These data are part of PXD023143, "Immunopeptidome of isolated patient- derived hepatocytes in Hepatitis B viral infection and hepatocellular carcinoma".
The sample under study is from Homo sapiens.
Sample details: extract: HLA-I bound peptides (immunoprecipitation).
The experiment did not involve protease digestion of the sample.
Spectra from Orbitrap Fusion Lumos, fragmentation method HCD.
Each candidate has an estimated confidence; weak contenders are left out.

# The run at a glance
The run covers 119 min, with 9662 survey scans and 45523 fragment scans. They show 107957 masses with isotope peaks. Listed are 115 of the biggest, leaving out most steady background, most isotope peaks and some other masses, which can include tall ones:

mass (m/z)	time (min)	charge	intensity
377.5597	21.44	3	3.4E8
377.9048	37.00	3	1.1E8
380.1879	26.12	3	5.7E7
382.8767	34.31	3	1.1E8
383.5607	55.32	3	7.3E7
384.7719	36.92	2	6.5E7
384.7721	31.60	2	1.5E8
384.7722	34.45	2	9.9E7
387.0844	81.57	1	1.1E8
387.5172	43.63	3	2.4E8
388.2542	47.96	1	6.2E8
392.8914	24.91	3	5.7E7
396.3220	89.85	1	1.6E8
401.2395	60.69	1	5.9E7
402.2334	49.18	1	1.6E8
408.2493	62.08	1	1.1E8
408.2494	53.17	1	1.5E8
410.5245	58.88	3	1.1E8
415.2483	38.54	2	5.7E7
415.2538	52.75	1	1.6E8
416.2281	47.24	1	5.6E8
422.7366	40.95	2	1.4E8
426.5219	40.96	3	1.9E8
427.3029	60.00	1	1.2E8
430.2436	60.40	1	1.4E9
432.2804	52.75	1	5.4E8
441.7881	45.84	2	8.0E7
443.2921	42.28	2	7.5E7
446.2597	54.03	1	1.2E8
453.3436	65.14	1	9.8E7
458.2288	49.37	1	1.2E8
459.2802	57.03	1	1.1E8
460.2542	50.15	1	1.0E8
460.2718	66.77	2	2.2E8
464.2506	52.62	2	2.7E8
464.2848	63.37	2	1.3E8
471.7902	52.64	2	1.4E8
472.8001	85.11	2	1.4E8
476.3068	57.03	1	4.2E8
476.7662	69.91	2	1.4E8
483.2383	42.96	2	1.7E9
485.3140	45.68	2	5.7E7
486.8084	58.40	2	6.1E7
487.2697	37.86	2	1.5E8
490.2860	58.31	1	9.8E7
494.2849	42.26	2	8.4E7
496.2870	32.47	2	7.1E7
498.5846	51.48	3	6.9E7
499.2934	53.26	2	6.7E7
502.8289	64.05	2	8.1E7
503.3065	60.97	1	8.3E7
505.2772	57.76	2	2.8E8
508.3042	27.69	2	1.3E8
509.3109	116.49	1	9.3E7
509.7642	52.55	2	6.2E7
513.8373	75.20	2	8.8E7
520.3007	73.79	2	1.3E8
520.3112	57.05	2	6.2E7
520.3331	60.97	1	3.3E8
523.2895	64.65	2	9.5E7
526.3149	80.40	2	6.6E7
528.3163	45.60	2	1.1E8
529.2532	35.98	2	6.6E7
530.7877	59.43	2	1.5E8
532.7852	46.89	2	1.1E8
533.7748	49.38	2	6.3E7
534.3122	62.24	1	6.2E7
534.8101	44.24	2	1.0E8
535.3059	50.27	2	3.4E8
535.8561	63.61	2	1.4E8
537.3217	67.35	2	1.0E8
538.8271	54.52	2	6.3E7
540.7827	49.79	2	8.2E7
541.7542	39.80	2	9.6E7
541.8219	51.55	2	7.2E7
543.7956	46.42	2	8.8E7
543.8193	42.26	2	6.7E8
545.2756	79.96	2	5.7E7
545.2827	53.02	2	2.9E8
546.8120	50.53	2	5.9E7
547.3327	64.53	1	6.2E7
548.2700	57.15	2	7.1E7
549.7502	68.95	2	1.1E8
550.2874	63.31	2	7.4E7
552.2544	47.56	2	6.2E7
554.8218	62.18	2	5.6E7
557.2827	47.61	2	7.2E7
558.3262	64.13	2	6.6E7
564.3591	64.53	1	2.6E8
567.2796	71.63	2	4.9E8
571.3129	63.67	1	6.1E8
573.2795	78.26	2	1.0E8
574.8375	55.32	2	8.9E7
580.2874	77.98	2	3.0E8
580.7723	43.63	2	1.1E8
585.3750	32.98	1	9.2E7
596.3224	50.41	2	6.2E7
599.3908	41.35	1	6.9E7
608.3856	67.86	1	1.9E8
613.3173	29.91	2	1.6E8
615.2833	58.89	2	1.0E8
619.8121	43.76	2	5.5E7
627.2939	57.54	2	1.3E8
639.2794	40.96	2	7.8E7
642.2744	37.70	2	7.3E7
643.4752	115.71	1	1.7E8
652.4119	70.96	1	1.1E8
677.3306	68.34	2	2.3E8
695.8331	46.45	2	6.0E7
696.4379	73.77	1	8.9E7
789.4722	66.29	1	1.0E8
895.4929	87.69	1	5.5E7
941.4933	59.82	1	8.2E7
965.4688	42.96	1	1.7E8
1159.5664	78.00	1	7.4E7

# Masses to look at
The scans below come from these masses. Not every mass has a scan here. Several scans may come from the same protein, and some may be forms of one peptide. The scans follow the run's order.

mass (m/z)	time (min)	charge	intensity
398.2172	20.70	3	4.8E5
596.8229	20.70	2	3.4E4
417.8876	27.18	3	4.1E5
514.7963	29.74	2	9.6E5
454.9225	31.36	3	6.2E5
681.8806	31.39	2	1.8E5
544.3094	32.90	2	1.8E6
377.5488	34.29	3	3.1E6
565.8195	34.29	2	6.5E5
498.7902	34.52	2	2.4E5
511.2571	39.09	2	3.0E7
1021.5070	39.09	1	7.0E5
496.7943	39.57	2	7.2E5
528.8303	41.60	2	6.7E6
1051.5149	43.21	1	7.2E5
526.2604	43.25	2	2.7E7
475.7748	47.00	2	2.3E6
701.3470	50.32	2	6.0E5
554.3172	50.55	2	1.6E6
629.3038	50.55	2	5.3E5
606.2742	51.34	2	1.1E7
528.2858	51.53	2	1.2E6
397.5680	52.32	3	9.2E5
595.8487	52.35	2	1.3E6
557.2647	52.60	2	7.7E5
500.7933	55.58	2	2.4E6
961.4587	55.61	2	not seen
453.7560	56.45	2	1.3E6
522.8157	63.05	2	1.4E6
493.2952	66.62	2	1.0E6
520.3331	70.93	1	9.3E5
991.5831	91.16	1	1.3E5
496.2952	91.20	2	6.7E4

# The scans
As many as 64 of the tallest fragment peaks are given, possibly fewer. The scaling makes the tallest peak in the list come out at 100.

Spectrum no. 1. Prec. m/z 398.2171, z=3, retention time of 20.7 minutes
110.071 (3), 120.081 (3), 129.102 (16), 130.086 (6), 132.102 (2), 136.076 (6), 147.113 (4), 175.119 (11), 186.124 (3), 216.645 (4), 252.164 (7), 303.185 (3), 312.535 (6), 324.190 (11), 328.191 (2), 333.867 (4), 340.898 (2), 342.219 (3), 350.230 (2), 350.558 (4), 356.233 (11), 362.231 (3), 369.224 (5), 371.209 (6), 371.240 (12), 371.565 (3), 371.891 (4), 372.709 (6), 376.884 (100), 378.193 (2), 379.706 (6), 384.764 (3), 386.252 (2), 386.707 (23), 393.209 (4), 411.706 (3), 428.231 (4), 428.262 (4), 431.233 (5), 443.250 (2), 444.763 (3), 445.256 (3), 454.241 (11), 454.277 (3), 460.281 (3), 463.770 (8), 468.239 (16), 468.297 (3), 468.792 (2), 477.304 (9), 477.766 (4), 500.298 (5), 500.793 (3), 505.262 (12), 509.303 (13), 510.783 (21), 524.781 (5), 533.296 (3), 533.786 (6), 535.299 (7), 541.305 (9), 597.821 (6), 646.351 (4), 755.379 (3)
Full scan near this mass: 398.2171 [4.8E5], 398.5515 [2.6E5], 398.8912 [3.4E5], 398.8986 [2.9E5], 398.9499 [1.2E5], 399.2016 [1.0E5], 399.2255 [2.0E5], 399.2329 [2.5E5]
Peak identities: 120.08 is immonium F, 175.12 is y1, 186.12 is y3++, 371.24 is y3, 376.88 is p-CH4SO+++, 411.71 is b6++, 443.25 is b3-NH3, 454.28 is y4-CH4SO, 460.28 is b3
Proposed sequence: RRFQSM[Oxidation]PVR (0.90)
Source protein: M-phase inducer phosphatase 2 (CDC25B, P30305)

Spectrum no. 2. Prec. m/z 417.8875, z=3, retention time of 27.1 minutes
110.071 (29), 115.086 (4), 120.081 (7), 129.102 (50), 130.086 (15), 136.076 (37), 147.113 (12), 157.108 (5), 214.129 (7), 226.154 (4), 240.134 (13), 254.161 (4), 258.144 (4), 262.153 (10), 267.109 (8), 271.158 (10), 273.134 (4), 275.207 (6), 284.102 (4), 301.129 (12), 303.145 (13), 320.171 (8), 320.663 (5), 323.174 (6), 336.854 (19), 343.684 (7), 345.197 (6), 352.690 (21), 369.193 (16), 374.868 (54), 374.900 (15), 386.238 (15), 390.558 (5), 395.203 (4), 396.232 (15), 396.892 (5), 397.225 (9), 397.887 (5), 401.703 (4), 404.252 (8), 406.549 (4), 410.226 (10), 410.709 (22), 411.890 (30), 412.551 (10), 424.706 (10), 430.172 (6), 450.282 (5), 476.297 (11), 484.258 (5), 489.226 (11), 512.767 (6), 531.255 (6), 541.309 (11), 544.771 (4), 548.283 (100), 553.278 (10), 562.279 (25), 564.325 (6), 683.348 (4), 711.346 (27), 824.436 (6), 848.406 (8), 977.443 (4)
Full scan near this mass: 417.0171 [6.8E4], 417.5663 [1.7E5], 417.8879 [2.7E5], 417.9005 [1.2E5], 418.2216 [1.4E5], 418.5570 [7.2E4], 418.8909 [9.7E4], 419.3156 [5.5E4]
Peak identities: 110.07 is immonium H, 129.10 is y1-H2O, 130.09 is y1-NH3, 136.08 is immonium Y, 147.11 is y1, 240.13 is internal EK-H2O, 258.14 is internal EK, 262.15 is y4-H2O++, 267.11 is internal HE, 271.16 is y4++, 273.13 is internal YH-CO, 275.21 is y2, 301.13 is internal YH, 303.15 is b2-NH3, 320.17 is b2, 343.68 is y5-H2O++, 352.69 is y5++, 386.24 is y3-H2O, 395.20 is internal HEK, 404.25 is y3, 424.71 is b6++, 430.17 is internal YHE, 489.23 is b7++, 531.26 is b4-NH3, 541.31 is y4, 548.28 is b4, 553.28 is b8++, 683.35 is a5, 711.35 is b5, 848.41 is b6, 977.44 is b7
Proposed sequence: YRLDYHEKK (0.99)
Source protein: Ribosome biogenesis protein NSA2 homolog (NSA2, O95478)

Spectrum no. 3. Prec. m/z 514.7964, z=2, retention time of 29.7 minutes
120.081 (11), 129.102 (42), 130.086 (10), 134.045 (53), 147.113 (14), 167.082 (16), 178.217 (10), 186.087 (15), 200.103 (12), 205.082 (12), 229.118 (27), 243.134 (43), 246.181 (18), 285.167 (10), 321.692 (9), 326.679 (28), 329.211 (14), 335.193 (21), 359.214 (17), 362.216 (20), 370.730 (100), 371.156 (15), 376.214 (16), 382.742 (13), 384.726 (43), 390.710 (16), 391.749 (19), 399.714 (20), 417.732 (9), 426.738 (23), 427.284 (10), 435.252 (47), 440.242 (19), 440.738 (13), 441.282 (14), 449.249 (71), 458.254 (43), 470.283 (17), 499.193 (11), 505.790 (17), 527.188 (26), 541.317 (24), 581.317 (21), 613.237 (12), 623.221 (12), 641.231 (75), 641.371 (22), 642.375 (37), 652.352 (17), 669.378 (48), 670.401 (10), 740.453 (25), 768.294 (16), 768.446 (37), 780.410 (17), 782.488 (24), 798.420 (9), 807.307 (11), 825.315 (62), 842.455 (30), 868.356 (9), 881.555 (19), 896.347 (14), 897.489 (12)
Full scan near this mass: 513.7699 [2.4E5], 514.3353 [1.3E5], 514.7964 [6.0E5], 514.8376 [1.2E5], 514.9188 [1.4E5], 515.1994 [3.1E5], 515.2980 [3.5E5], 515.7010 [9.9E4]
Peak identities: 243.13 is y2-H2O, 285.17 is b2, 326.68 is b6-NH3++, 335.19 is b6++, 376.21 is b7-NH3++, 384.73 is b7++, 440.24 is b8-H2O++, 440.74 is b8-NH3++, 449.25 is b8++, 470.28 is b4, 505.79 is p-H2O++, 541.32 is b5, 652.35 is b6-NH3, 669.38 is b6, 740.45 is a7, 768.45 is b7, 897.49 is b8
Proposed sequence: RQGKAQVEI (0.99)
Source protein: Macrophage-capping protein (CAPG, P40121)

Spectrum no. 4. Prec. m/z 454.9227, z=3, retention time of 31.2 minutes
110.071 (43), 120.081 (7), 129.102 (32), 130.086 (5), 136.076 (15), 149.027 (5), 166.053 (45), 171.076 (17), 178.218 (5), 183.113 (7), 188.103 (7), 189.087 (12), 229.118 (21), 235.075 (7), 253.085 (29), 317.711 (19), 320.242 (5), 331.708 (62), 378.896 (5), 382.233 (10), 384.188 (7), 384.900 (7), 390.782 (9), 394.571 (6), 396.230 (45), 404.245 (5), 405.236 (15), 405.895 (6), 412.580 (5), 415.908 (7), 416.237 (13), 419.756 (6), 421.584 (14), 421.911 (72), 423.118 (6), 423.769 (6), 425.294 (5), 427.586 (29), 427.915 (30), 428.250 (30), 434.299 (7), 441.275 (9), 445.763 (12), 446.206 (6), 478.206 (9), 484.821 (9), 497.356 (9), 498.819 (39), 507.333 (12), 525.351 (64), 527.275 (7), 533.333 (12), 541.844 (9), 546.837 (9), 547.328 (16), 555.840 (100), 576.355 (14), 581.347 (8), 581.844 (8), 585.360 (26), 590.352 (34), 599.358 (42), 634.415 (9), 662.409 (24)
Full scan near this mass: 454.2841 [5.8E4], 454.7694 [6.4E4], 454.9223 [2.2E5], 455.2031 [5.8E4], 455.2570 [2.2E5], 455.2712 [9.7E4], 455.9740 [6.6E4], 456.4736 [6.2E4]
Peak identities: 166.05 is y1, 189.09 is y2-CH4SO, 235.08 is y2-H2O, 253.09 is y2, 390.78 is b6++, 425.29 is b7-H2O++, 434.30 is b7++, 498.82 is b8++, 546.84 is b9-H2O++, 547.33 is b9-NH3++, 555.84 is b9++, 590.35 is b10-H2O++, 599.36 is b10++
Proposed sequence: RRLKIISENSM[Oxidation] (0.99)
Source protein: Histone-lysine N-methyltransferase SETD2 (SETD2, Q9BYW2)

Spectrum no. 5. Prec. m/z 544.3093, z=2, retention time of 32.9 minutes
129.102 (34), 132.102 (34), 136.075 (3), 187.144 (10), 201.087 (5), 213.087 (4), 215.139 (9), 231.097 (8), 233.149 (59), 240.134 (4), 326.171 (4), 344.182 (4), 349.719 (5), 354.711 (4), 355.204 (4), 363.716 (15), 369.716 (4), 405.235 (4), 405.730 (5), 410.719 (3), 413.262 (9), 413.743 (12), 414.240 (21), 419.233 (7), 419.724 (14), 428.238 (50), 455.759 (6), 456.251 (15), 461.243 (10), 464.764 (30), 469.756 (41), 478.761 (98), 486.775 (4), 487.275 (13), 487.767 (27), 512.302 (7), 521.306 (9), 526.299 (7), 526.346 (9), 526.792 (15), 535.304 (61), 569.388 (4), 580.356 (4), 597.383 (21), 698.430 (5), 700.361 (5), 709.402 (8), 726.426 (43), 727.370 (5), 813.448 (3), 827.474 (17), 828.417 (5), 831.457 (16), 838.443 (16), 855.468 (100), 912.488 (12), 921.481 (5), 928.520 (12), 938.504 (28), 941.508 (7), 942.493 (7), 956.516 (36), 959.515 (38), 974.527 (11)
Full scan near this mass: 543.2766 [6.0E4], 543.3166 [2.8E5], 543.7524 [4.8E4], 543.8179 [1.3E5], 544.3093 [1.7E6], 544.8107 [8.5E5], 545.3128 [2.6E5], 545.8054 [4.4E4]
Peak identities: 132.10 is y1, 201.09 is internal AE, 213.09 is internal ET-H2O, 215.14 is y2-H2O, 231.10 is internal ET, 233.15 is y2, 240.13 is b2-NH3, 344.18 is y3-H2O, 354.71 is b6-H2O++, 355.20 is b6-NH3++, 363.72 is b6++, 413.26 is b3, 419.23 is b7-H2O++, 419.72 is b7-NH3++, 428.24 is b7++, 469.76 is b8-H2O++, 478.76 is b8++, 526.35 is b4, 535.30 is p-H2O++, 569.39 is a5, 580.36 is b5-NH3, 597.38 is b5, 698.43 is a6, 709.40 is b6-NH3, 726.43 is b6, 813.45 is y7-H2O, 827.47 is a7, 831.46 is y7, 838.44 is b7-NH3, 855.47 is b7, 928.52 is a8, 938.50 is b8-H2O, 941.51 is y8-H2O, 942.49 is y8-NH3, 956.52 is b8, 959.52 is y8
Proposed sequence: KQRIAEETI (0.99)
Source protein: Protein FAM50B (FAM50B, Q9Y247)

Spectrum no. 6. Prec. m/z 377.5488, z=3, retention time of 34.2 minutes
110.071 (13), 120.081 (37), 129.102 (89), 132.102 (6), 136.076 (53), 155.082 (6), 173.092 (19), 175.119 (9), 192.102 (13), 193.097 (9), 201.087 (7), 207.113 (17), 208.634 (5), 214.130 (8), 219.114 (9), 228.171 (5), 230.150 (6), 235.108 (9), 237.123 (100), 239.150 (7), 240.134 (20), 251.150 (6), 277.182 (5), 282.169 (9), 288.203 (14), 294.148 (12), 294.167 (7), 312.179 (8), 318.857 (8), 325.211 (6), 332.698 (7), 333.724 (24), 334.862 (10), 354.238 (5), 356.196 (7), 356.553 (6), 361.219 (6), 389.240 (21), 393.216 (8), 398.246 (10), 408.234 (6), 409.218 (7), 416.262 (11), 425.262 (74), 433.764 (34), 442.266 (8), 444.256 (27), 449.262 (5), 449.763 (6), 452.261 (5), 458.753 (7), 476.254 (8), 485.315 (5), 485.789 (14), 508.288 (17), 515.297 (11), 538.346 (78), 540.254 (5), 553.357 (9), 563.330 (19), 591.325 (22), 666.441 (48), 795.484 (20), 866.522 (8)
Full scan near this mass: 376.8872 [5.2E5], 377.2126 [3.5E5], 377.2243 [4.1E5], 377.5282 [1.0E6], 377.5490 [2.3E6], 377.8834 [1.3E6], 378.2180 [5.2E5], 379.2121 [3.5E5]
Peak identities: 110.07 is immonium H, 132.10 is y1, 136.08 is immonium Y, 173.09 is internal AE-CO, 201.09 is internal AE, 207.11 is internal YA-CO, 235.11 is internal YA, 237.12 is a2, 251.15 is internal LH, 288.20 is y2, 294.17 is internal HR, 325.21 is y5-NH3++, 333.72 is y5++, 389.24 is y6-H2O++, 398.25 is y6++, 408.23 is y3-NH3, 425.26 is y3, 433.76 is y7++, 442.27 is internal AEKL, 508.29 is internal EKLH, 515.30 is y8++, 538.35 is y4, 666.44 is y5, 795.48 is y6, 866.52 is y7
Proposed sequence: TYAEKLHRL (0.99)
Source protein: Dystonin (DST, Q03001)

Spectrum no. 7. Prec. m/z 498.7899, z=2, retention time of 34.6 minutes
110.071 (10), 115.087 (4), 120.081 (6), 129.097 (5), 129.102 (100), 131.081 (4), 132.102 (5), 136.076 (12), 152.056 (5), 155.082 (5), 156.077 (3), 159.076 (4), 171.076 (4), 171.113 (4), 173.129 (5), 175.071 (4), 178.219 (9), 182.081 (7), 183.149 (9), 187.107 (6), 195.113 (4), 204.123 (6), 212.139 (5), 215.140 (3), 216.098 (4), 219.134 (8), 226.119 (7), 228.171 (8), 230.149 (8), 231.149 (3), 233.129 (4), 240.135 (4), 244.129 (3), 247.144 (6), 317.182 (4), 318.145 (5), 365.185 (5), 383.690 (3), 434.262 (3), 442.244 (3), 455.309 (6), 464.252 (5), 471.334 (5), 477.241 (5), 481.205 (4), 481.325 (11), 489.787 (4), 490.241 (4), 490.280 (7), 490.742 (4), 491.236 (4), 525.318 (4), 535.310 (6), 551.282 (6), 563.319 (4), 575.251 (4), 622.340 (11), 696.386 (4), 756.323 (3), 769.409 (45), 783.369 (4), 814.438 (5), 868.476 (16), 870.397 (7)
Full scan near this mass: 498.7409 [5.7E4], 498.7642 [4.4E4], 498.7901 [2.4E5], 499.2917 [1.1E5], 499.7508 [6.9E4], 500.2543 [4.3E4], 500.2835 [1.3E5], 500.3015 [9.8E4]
Peak identities: 120.08 is immonium F, 132.10 is y1, 219.13 is y2, 228.17 is b2, 317.18 is internal STK, 434.26 is y4, 464.25 is internal FSTK, 489.79 is p-H2O++, 490.28 is p-NH3++, 535.31 is y5, 563.32 is b5, 622.34 is y6, 769.41 is y7, 868.48 is y8
Proposed sequence: KVFSTKSSL (0.98)
Source protein: Zinc finger protein 557 (ZNF557, Q8N988)

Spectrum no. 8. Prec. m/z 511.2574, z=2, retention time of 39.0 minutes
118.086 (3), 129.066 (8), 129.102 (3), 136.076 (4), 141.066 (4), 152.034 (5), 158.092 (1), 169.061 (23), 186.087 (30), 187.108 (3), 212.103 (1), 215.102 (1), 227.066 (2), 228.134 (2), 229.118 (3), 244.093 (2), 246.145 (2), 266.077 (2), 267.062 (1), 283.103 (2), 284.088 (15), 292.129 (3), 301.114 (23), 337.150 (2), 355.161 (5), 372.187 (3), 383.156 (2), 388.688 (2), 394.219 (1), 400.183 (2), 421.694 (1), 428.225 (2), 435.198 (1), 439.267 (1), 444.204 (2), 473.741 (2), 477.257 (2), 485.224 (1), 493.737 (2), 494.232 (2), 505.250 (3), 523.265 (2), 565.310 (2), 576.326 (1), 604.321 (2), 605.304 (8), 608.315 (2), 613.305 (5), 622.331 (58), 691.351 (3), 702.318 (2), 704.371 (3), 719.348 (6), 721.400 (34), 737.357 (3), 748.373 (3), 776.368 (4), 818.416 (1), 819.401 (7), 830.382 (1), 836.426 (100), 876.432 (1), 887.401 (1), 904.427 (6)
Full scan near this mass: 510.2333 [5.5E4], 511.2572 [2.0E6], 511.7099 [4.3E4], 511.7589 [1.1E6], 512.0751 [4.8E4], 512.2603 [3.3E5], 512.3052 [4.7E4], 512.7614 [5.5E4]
Peak identities: 118.09 is y1, 136.08 is immonium Y, 158.09 is a2, 169.06 is b2-NH3, 186.09 is b2, 187.11 is internal DV-CO, 215.10 is internal DV, 228.13 is y2-H2O, 229.12 is y2-NH3, 244.09 is internal QD, 246.15 is y2, 283.10 is b3-H2O, 284.09 is b3-NH3, 292.13 is internal YQ, 301.11 is b3, 372.19 is a4, 383.16 is b4-NH3, 388.69 is b7++, 400.18 is b4, 428.23 is internal DVGR, 444.20 is b8-NH3++, 473.74 is y8-H2O++, 505.25 is internal GRYQ, 565.31 is y4, 605.30 is y5-NH3, 613.31 is b6, 622.33 is y5, 704.37 is y6-NH3, 721.40 is y6, 748.37 is a7, 776.37 is b7, 818.42 is y7-H2O, 819.40 is y7-NH3, 836.43 is y7, 876.43 is a8, 887.40 is b8-NH3, 904.43 is b8
Proposed sequence: GQDVGRYQV (0.99)
Source protein: Translocon-associated protein subunit delta (SSR4, P51571)

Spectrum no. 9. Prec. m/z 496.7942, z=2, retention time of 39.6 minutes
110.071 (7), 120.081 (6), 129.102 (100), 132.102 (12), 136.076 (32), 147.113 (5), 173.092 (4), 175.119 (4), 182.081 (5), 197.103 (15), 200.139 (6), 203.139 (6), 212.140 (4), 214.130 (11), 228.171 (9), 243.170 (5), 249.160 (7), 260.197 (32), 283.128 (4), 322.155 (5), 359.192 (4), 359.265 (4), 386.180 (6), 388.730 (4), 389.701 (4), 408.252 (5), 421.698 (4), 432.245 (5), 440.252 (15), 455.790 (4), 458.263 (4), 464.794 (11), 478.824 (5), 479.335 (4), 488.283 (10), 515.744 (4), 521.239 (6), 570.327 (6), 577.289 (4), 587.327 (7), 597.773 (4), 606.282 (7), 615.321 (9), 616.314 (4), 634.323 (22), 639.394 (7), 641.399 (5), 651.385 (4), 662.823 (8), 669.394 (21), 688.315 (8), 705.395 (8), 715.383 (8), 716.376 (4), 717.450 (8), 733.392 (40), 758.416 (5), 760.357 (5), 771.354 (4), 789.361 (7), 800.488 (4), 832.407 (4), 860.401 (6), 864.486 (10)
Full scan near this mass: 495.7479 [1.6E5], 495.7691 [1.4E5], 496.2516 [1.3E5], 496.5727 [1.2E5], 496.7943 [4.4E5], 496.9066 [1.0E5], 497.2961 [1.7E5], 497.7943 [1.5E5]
Peak identities: 132.10 is y1, 212.14 is b2-CH4SO, 243.17 is y2-NH3, 260.20 is y2, 359.19 is internal SGTI, 359.27 is y3, 464.79 is p-CH4SO++, 488.28 is p-NH3++, 521.24 is b5, 570.33 is b6-CH4SO, 616.31 is b6-H2O, 634.32 is b6, 669.39 is b7-CH4SO, 705.40 is a7, 715.38 is b7-H2O, 717.45 is y7, 733.39 is b7, 800.49 is y8-CH4SO, 864.49 is y8
Proposed sequence: KM[Oxidation]SGTIVKI (0.99)
Source protein: Ubiquitin carboxyl-terminal hydrolase 16 (USP16, Q9Y5T5)

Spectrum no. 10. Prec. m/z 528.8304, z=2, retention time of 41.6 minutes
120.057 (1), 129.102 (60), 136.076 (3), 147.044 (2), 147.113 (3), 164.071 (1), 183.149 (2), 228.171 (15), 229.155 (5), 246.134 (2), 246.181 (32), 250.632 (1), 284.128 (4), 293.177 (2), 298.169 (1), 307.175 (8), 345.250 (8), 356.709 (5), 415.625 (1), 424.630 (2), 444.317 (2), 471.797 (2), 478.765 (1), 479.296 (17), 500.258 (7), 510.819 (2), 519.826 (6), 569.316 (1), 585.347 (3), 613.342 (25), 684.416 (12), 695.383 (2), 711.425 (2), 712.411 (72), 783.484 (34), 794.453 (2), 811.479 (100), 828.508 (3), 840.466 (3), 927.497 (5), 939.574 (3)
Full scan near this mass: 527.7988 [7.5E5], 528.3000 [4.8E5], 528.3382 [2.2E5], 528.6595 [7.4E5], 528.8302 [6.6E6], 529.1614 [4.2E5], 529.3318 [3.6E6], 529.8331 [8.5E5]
Peak identities: 228.17 is y2-H2O, 229.16 is y2-NH3, 246.18 is y2, 250.63 is b4++, 298.17 is b5-H2O++, 307.18 is b5++, 345.25 is y3, 356.71 is b6++, 444.32 is y4, 500.26 is b4, 519.83 is p-H2O++, 585.35 is a5, 613.34 is b5, 684.42 is a6, 695.38 is b6-NH3, 712.41 is b6, 783.48 is a7, 794.45 is b7-NH3, 811.48 is b7, 939.57 is b8
Proposed sequence: RQNTIVVKV (0.99)
Source protein: Protein BANP (BANP, Q8N9N5)

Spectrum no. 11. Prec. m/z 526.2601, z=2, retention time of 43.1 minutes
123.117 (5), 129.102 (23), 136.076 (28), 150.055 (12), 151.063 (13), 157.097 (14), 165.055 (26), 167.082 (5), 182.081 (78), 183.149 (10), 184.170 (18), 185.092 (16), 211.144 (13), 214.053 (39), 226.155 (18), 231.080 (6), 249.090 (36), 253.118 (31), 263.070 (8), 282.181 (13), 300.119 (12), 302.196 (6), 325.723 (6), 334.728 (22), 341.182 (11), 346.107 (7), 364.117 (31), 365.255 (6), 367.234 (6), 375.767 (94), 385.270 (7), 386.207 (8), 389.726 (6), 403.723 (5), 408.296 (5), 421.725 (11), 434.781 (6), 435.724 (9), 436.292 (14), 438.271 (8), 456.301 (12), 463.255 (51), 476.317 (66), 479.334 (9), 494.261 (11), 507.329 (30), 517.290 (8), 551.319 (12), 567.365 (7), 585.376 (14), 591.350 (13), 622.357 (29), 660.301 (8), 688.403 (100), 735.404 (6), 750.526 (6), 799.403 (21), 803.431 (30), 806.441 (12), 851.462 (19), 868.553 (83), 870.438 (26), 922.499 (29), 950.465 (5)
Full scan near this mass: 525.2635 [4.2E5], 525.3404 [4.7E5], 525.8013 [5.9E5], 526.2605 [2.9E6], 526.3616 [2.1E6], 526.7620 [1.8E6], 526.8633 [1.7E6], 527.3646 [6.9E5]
Peak identities: 136.08 is immonium Y, 182.08 is y1, 185.09 is b2-CH4SO, 231.08 is b2-H2O, 249.09 is b2, 253.12 is y2, 282.18 is internal PLA, 300.12 is b3-CH4SO, 341.18 is internal DPK, 346.11 is b3-H2O, 364.12 is b3, 435.72 is b8++, 436.29 is internal PKPL, 463.26 is y4, 494.26 is p-CH4SO++, 507.33 is internal PKPLA, 591.35 is y5, 688.40 is y6, 735.40 is b7-CH4SO, 799.40 is b7, 803.43 is y7, 806.44 is b8-CH4SO, 870.44 is b8, 950.47 is y8
Proposed sequence: TM[Oxidation]DPKPLAY (0.99)
Source protein: Lysosomal cholesterol signaling protein (GPR155, Q7Z3F1)

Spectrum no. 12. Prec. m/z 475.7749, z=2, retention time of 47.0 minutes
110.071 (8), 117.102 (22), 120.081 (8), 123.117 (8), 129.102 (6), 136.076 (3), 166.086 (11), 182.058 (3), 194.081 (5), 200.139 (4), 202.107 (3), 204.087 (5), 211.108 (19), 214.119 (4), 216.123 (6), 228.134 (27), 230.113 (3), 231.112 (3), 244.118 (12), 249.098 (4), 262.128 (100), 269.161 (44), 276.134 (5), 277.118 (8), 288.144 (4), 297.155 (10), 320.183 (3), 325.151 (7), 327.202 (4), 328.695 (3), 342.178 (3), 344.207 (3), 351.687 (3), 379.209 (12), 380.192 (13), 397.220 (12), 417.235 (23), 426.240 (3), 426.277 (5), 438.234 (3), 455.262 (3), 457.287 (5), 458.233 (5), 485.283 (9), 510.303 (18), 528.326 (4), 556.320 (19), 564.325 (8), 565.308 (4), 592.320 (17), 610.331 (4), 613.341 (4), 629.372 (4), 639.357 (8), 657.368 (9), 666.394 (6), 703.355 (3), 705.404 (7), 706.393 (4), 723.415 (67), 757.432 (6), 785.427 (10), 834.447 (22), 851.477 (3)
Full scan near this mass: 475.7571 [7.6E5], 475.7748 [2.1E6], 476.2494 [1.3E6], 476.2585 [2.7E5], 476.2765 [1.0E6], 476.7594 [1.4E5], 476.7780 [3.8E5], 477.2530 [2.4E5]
Peak identities: 110.07 is immonium H, 200.14 is a2, 211.11 is b2-NH3, 214.12 is internal GGV, 228.13 is b2, 269.16 is y2, 325.15 is b4-NH3, 327.20 is internal GGVI, 342.18 is b4, 379.21 is y3-H2O, 380.19 is y3-NH3, 397.22 is y3, 426.24 is y8++, 510.30 is y4, 666.39 is y6, 706.39 is y7-NH3, 723.42 is y7, 834.45 is y8-NH3, 851.48 is y8
Proposed sequence: VQGGVIQHI (0.99)
Source protein: Lysosomal cholesterol signaling protein (GPR155, Q7Z3F1)

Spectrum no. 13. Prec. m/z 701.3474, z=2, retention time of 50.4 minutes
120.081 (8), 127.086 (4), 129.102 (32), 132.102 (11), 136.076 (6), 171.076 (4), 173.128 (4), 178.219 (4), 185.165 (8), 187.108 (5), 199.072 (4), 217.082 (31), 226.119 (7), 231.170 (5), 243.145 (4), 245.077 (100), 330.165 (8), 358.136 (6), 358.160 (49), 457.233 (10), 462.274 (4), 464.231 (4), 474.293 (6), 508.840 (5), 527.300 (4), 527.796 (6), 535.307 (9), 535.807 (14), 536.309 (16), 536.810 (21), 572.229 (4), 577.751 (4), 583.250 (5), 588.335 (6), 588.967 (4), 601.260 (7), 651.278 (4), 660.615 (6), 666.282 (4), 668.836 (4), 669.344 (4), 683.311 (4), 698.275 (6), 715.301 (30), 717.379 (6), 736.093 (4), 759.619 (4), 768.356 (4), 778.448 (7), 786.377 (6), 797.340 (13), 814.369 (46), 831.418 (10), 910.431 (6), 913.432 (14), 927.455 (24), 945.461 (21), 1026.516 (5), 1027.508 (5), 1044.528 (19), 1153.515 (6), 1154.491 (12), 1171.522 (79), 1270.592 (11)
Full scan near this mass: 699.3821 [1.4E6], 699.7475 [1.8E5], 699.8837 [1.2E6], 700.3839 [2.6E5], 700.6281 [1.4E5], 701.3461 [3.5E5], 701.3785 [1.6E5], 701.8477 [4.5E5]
Peak identities: 132.10 is y1, 217.08 is a2, 231.17 is y2, 243.15 is internal NK, 245.08 is b2, 330.17 is a3, 358.14 is internal NNE, 358.16 is b3, 457.23 is b4, 464.23 is y8-H2O++, 474.29 is y4, 577.75 is b10-NH3++, 588.34 is y5, 717.38 is y6, 831.42 is y7, 927.46 is y8-H2O, 945.46 is y8, 1026.52 is y9-H2O, 1027.51 is y9-NH3, 1044.53 is y9, 1153.52 is b10-H2O, 1154.49 is b10-NH3, 1171.52 is b10, 1270.59 is b11
Proposed sequence: DEIVNNENKDVL (0.99)
Source protein: Protein disulfide-isomerase A3 (PDIA3, P30101)

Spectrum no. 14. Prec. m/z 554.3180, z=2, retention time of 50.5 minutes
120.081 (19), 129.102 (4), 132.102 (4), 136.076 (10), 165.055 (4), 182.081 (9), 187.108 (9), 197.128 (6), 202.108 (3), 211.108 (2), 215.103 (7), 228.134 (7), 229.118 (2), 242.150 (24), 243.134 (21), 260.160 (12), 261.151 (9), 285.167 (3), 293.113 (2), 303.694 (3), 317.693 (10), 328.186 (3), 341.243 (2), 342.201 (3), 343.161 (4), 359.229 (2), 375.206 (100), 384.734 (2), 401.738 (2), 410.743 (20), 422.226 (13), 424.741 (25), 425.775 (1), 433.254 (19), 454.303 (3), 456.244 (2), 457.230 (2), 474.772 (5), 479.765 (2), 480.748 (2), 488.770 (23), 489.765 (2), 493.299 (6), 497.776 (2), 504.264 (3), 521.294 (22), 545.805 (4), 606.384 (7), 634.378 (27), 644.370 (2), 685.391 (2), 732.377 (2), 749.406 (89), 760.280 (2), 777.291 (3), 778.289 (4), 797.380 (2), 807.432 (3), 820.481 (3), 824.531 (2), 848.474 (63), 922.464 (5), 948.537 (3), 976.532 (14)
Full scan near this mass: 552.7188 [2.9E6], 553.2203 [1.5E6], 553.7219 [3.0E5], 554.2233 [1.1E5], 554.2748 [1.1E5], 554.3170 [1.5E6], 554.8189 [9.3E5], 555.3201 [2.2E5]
Peak identities: 132.10 is y1, 187.11 is internal DV-CO, 215.10 is internal DV, 228.13 is internal VQ, 229.12 is internal ID, 242.15 is y2-H2O, 243.13 is y2-NH3, 260.16 is y2, 261.15 is b4++, 285.17 is b2, 317.69 is b5++, 328.19 is internal VID, 342.20 is y3-NH3, 343.16 is internal DVQ, 359.23 is y3, 375.21 is b6++, 422.23 is b3, 424.74 is b7++, 456.24 is y4-H2O, 457.23 is y4-NH3, 479.77 is b8-H2O++, 488.77 is b8++, 493.30 is a4, 504.26 is b4-NH3, 521.29 is b4, 545.81 is p-NH3++, 606.38 is a5, 634.38 is b5, 732.38 is b6-NH3, 749.41 is b6, 820.48 is a7, 848.47 is b7, 948.54 is a8, 976.53 is b8
Proposed sequence: RQHVIDVQI (0.99)
Source protein: Dystonin (DST, Q03001)

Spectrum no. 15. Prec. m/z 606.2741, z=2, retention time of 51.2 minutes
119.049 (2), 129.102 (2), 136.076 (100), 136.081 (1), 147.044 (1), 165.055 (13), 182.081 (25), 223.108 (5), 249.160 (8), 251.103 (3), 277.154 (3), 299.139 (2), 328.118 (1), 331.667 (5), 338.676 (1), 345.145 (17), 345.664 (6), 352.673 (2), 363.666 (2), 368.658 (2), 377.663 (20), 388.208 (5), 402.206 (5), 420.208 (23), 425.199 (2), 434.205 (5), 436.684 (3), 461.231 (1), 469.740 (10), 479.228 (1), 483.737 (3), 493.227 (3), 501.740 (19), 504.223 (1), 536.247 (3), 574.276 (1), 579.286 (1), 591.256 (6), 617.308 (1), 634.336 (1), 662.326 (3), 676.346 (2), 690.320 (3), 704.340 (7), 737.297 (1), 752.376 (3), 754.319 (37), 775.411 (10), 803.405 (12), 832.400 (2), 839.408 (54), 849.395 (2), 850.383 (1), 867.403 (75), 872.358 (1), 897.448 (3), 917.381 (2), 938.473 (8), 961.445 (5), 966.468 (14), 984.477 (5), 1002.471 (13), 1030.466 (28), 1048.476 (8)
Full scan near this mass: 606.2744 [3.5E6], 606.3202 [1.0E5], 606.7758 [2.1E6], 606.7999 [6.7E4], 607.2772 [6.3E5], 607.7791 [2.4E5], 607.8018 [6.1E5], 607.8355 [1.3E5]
Peak identities: 136.08 is immonium Y, 182.08 is y1, 223.11 is a2, 249.16 is internal LY-CO, 251.10 is b2, 277.15 is internal LY, 345.15 is y2, 368.66 is b6-H2O++, 377.66 is b6++, 425.20 is b7-H2O++, 434.21 is b7++, 504.22 is internal ERAM[Oxidation], 536.25 is b4, 574.28 is p-CH4SO++, 690.32 is b6-CH4SO, 737.30 is b6-NH3, 754.32 is b6, 803.41 is b7-CH4SO, 832.40 is y6, 839.41 is a7, 849.40 is b7-H2O, 850.38 is b7-NH3, 867.40 is b7, 897.45 is y7-CH4SO, 961.45 is y7, 966.47 is b8-CH4SO, 984.48 is y8-CH4SO, 1002.47 is a8, 1030.47 is b8, 1048.48 is y8
Proposed sequence: YSERAM[Oxidation]LYY (0.99)
Source protein: ATP-binding cassette sub-family G member 8 (ABCG8, Q9H221)

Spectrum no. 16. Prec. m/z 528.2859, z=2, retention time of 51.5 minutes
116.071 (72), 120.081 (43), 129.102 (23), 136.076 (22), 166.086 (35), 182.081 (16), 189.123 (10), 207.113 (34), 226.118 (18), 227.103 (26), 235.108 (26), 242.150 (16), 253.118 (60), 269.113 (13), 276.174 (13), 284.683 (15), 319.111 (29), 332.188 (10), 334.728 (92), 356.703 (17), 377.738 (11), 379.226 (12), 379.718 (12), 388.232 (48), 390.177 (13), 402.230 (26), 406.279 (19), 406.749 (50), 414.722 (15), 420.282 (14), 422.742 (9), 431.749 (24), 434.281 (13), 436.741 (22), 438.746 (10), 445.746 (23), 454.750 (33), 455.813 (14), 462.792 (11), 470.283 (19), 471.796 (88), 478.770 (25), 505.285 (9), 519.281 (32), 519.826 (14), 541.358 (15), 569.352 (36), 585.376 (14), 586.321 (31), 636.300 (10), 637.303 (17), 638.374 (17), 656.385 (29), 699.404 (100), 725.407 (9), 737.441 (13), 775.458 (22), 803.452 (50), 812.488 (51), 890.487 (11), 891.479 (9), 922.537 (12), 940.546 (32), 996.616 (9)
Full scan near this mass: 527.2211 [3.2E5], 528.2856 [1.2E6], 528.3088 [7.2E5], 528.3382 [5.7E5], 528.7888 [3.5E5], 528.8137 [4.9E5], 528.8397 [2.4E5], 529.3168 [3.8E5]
Peak identities: 120.08 is immonium F, 166.09 is y1, 235.11 is y2-H2O, 253.12 is y2, 276.17 is b5-H2O++, 402.23 is b7++, 436.74 is b8-H2O++, 445.75 is b8++, 470.28 is b4, 519.28 is p-H2O++, 541.36 is a5, 569.35 is b5, 638.37 is b6-H2O, 656.39 is b6, 775.46 is a7, 803.45 is b7, 890.49 is b8
Proposed sequence: GRQKVSFSF (0.99)
Source protein: Histone-lysine N-methyltransferase SETD2 (SETD2, Q9BYW2)

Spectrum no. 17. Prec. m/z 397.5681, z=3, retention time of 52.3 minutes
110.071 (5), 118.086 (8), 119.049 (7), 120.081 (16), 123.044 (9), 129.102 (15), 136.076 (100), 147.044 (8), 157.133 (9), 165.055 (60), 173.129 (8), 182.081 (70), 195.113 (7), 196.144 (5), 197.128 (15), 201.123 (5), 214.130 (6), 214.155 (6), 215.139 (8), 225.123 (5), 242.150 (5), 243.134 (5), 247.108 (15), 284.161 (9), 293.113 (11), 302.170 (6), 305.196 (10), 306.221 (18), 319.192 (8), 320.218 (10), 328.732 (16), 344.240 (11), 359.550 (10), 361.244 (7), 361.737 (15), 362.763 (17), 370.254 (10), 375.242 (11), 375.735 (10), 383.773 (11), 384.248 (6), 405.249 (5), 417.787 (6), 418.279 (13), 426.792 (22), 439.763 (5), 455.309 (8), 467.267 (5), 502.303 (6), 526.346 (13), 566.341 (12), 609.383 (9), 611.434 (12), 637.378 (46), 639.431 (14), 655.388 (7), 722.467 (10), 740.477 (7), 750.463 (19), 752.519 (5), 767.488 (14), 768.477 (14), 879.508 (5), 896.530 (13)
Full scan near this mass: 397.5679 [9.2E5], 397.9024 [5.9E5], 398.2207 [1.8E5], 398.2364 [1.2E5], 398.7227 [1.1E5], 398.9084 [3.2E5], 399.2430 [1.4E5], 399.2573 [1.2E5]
Peak identities: 136.08 is immonium Y, 182.08 is y1, 214.13 is b2, 293.11 is y2-H2O, 320.22 is b6++, 375.24 is b7-H2O++, 375.74 is b7-NH3++, 384.25 is b7++, 455.31 is b4, 526.35 is b5, 611.43 is a6, 639.43 is b6, 750.46 is b7-NH3, 767.49 is b7
Proposed sequence: GRIKAIQLEY (0.99)
Source protein: 26S proteasome non-ATPase regulatory subunit 3 (PSMD3, O43242)

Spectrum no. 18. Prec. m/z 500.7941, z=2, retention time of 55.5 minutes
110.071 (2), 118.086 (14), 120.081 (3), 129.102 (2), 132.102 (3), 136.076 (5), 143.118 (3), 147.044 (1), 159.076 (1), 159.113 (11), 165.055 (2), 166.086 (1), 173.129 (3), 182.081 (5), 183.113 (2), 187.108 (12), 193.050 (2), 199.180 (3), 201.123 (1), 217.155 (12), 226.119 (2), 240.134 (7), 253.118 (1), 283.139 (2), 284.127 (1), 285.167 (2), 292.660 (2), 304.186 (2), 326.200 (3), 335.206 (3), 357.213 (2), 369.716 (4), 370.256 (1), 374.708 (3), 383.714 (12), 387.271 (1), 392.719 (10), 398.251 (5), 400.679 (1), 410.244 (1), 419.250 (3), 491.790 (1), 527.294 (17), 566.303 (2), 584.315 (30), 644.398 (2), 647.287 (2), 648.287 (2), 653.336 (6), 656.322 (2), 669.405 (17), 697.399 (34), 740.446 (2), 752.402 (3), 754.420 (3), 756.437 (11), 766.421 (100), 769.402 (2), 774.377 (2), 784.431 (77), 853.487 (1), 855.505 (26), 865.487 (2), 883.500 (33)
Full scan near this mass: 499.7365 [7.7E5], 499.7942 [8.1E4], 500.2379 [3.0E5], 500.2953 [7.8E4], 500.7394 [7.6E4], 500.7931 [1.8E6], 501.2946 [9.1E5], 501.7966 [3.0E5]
Peak identities: 118.09 is y1, 159.11 is internal SV-CO, 173.13 is internal IS-CO, 183.11 is internal IS-H2O, 187.11 is internal SV, 201.12 is internal IS, 217.16 is y2, 285.17 is b2, 292.66 is b5++, 304.19 is y3, 357.21 is internal GISV, 370.26 is a3, 383.71 is b7-H2O++, 392.72 is b7++, 398.25 is b3, 491.79 is p-H2O++, 527.29 is b4, 566.30 is b5-H2O, 584.32 is b5, 669.41 is a6, 697.40 is b6, 756.44 is a7, 766.42 is b7-H2O, 784.43 is b7, 855.51 is a8, 865.49 is b8-H2O, 883.50 is b8
Proposed sequence: RQLEGISVV (0.99)
Source protein: Dystonin (DST, Q03001)

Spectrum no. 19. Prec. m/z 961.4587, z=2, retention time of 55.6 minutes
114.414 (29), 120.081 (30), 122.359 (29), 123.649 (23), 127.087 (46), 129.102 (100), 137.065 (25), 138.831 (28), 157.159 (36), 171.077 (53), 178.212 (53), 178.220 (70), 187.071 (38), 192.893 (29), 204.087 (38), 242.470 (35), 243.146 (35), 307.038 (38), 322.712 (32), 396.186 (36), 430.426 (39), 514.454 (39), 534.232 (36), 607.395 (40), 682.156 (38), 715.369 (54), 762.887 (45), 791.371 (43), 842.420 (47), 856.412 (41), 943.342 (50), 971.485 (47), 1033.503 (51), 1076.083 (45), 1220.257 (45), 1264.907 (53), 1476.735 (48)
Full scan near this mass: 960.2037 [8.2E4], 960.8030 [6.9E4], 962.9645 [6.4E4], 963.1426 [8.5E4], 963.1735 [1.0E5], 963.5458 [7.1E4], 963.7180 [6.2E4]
Peak identities: none
Proposed sequence: no reliable match

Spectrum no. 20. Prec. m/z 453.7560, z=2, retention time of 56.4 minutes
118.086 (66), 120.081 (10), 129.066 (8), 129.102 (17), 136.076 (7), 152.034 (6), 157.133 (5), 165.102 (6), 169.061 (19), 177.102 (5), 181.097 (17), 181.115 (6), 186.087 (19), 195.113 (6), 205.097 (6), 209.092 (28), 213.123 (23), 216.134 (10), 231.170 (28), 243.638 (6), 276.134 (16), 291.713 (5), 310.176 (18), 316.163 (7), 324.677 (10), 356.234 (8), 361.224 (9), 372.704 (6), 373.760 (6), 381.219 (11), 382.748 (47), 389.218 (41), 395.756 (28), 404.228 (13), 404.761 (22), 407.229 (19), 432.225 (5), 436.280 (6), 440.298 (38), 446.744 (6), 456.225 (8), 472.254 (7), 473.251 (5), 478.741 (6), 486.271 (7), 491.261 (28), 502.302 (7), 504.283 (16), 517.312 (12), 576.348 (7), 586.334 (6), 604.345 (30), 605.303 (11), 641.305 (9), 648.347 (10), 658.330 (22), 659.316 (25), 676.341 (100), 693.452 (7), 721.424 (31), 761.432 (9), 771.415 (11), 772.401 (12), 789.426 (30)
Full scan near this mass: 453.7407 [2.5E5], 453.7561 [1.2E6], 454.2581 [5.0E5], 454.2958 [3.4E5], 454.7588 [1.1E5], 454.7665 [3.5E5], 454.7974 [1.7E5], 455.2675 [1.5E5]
Peak identities: 118.09 is y1, 120.08 is immonium F, 169.06 is b2-NH3, 186.09 is b2, 231.17 is y2, 276.13 is internal GFA, 389.22 is internal GFAL, 404.23 is internal KGFA, 605.30 is b6, 648.35 is a7, 658.33 is b7-H2O, 659.32 is b7-NH3, 676.34 is b7, 721.42 is y7, 761.43 is a8, 771.42 is b8-H2O, 772.40 is b8-NH3, 789.43 is b8
Proposed sequence: GQSKGFALV (0.99)
Source protein: Cleavage and polyadenylation specificity factor subunit 6 (CPSF6, Q16630)

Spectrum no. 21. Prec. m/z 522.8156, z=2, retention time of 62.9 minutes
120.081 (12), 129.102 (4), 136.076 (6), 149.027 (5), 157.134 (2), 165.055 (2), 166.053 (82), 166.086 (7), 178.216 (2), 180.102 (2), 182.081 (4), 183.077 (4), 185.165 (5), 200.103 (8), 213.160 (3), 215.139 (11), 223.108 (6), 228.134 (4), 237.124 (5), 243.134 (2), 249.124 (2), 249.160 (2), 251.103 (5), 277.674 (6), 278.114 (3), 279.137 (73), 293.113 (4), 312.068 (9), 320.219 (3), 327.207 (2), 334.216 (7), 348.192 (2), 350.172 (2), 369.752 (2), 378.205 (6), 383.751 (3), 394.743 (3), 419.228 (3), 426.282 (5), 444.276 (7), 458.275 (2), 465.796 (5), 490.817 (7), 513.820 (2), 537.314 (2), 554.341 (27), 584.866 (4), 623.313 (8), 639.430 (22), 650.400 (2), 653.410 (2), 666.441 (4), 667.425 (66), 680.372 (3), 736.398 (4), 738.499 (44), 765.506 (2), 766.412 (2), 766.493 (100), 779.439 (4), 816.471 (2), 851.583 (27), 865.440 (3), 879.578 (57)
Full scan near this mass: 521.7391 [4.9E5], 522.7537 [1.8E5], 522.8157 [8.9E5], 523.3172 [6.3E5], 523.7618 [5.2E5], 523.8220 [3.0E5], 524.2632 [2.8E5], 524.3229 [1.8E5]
Peak identities: 166.05 is y1, 185.17 is internal VI-CO, 213.16 is internal VI, 215.14 is y2-CH4SO, 277.67 is b5++, 279.14 is y2, 334.22 is b6++, 378.21 is y3, 383.75 is b7++, 426.28 is b4, 490.82 is p-CH4SO++, 537.31 is b5-NH3, 554.34 is b5, 639.43 is a6, 650.40 is b6-NH3, 667.43 is b6, 738.50 is a7, 766.49 is b7, 851.58 is a8, 879.58 is b8
Proposed sequence: GRVIQIVLM[Oxidation] (0.99)
Source protein: Protein kinase C delta type (PRKCD, Q05655)

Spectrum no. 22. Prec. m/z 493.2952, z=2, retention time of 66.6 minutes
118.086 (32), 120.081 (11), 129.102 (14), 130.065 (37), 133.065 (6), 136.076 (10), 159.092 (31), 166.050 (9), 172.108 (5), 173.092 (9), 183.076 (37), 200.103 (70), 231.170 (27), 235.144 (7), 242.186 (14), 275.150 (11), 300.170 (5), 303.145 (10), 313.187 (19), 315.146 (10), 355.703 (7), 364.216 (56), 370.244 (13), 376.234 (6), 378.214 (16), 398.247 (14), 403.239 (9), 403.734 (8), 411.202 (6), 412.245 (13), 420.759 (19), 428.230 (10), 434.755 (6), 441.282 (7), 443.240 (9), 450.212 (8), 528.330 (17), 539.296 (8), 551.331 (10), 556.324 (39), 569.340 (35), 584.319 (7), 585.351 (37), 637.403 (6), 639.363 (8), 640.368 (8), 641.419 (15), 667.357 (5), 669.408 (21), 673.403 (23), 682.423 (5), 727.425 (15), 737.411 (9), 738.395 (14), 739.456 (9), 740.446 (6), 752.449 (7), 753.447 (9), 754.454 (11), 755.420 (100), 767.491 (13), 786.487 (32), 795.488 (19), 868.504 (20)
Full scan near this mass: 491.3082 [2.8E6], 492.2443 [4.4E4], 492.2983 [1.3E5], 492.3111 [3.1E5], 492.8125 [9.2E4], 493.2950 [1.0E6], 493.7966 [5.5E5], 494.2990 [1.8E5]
Peak identities: 118.09 is y1, 159.09 is immonium W, 172.11 is a2, 183.08 is b2-NH3, 200.10 is b2, 231.17 is y2, 242.19 is internal LK, 300.17 is internal WL, 313.19 is b3, 315.15 is internal QW, 370.24 is internal QLK, 378.21 is b6++, 428.23 is internal QWL, 434.76 is b7++, 441.28 is b4, 443.24 is internal KQW, 551.33 is b5-H2O, 556.32 is internal LKQW, 569.34 is b5, 673.40 is y5, 727.43 is a6, 737.41 is b6-H2O, 738.40 is b6-NH3, 755.42 is b6, 786.49 is y6, 868.50 is b7
Proposed sequence: AQLKQWLV (0.99)
Source protein: Dystonin (DST, Q03001)

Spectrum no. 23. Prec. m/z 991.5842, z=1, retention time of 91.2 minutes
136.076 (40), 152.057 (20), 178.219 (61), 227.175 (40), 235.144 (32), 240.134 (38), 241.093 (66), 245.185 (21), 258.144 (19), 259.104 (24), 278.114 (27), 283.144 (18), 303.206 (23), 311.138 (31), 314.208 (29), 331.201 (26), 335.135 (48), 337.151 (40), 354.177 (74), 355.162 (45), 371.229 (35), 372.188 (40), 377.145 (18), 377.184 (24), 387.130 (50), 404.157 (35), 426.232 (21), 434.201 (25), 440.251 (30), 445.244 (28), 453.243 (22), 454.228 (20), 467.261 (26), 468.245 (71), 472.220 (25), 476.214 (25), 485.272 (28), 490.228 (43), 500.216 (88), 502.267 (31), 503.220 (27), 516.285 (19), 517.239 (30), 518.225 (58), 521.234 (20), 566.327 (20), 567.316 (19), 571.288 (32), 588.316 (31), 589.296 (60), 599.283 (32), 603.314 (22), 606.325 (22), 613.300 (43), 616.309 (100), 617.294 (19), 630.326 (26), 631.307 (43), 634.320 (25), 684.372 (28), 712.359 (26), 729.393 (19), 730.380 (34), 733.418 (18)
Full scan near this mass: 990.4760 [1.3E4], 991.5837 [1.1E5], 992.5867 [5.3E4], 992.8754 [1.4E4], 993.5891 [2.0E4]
Peak identities: 136.08 is immonium Y, 227.18 is y2-H2O, 235.14 is a2, 245.19 is y2, 377.18 is b3, 434.20 is b4, 503.22 is b5-H2O, 521.23 is b5, 606.33 is a6, 616.31 is b6-H2O, 617.29 is b6-NH3, 634.32 is b6, 729.39 is b7-H2O, 730.38 is b7-NH3
Proposed sequence: VYNGSLLLI (0.99)
Source protein: Semaphorin-4A (SEMA4A, Q9H3S1)

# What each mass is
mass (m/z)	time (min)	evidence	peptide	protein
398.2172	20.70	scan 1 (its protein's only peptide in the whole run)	RRFQSM[Oxidation]PVR	CDC25B (rests on one peptide)
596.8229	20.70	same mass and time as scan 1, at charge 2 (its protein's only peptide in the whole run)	RRFQSM[Oxidation]PVR	CDC25B (rests on one peptide)
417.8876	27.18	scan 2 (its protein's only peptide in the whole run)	YRLDYHEKK	NSA2 (rests on one peptide)
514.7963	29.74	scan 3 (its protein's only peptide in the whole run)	RQGKAQVEI	CAPG (rests on one peptide)
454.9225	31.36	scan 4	RRLKIISENSM[Oxidation]	SETD2
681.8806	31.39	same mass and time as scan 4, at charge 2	RRLKIISENSM[Oxidation]	SETD2
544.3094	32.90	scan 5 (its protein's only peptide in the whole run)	KQRIAEETI	FAM50B (rests on one peptide)
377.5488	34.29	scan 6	TYAEKLHRL	DST
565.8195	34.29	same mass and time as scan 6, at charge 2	TYAEKLHRL	DST
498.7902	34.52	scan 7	KVFSTKSSL	ZNF557
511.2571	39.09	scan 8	GQDVGRYQV	SSR4
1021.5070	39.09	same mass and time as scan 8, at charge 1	GQDVGRYQV	SSR4
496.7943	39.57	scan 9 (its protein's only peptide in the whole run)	KM[Oxidation]SGTIVKI	USP16 (rests on one peptide)
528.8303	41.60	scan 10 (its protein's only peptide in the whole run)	RQNTIVVKV	BANP (rests on one peptide)
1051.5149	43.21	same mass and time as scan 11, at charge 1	TM[Oxidation]DPKPLAY	GPR155
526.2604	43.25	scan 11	TM[Oxidation]DPKPLAY	GPR155
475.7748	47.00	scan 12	VQGGVIQHI	GPR155
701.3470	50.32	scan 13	DEIVNNENKDVL	PDIA3
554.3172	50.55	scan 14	RQHVIDVQI	DST
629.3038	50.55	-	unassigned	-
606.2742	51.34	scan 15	YSERAM[Oxidation]LYY	ABCG8
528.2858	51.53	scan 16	GRQKVSFSF	SETD2
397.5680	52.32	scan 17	GRIKAIQLEY	PSMD3
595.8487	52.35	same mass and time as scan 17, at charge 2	GRIKAIQLEY	PSMD3
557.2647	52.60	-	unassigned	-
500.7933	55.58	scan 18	RQLEGISVV	DST
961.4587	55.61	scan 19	unassigned	-
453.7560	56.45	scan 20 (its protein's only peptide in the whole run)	GQSKGFALV	CPSF6 (rests on one peptide)
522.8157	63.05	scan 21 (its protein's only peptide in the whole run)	GRVIQIVLM[Oxidation]	PRKCD (rests on one peptide)
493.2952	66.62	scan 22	AQLKQWLV	DST
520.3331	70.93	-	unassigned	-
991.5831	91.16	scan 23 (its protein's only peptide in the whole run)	VYNGSLLLI	SEMA4A (rests on one peptide)
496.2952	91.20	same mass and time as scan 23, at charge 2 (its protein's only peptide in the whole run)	VYNGSLLLI	SEMA4A (rests on one peptide)

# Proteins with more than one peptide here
- Scans 4 and 16: 2 peptides of Histone-lysine N-methyltransferase SETD2 (SETD2, Q9BYW2). These scans cover residues 69-77 and 1879-1889 of its 2564 residues.
- Scans 6, 14, 18 and 22: 4 peptides of Dystonin (DST, Q03001). These scans cover residues 442-450, 672-680, 4635-4642 and 5494-5502 of its 7570 residues.
- Scans 11 and 12: 2 peptides of Lysosomal cholesterol signaling protein (GPR155, Q7Z3F1). These scans cover residues 369-377 and 810-818 of its 870 residues.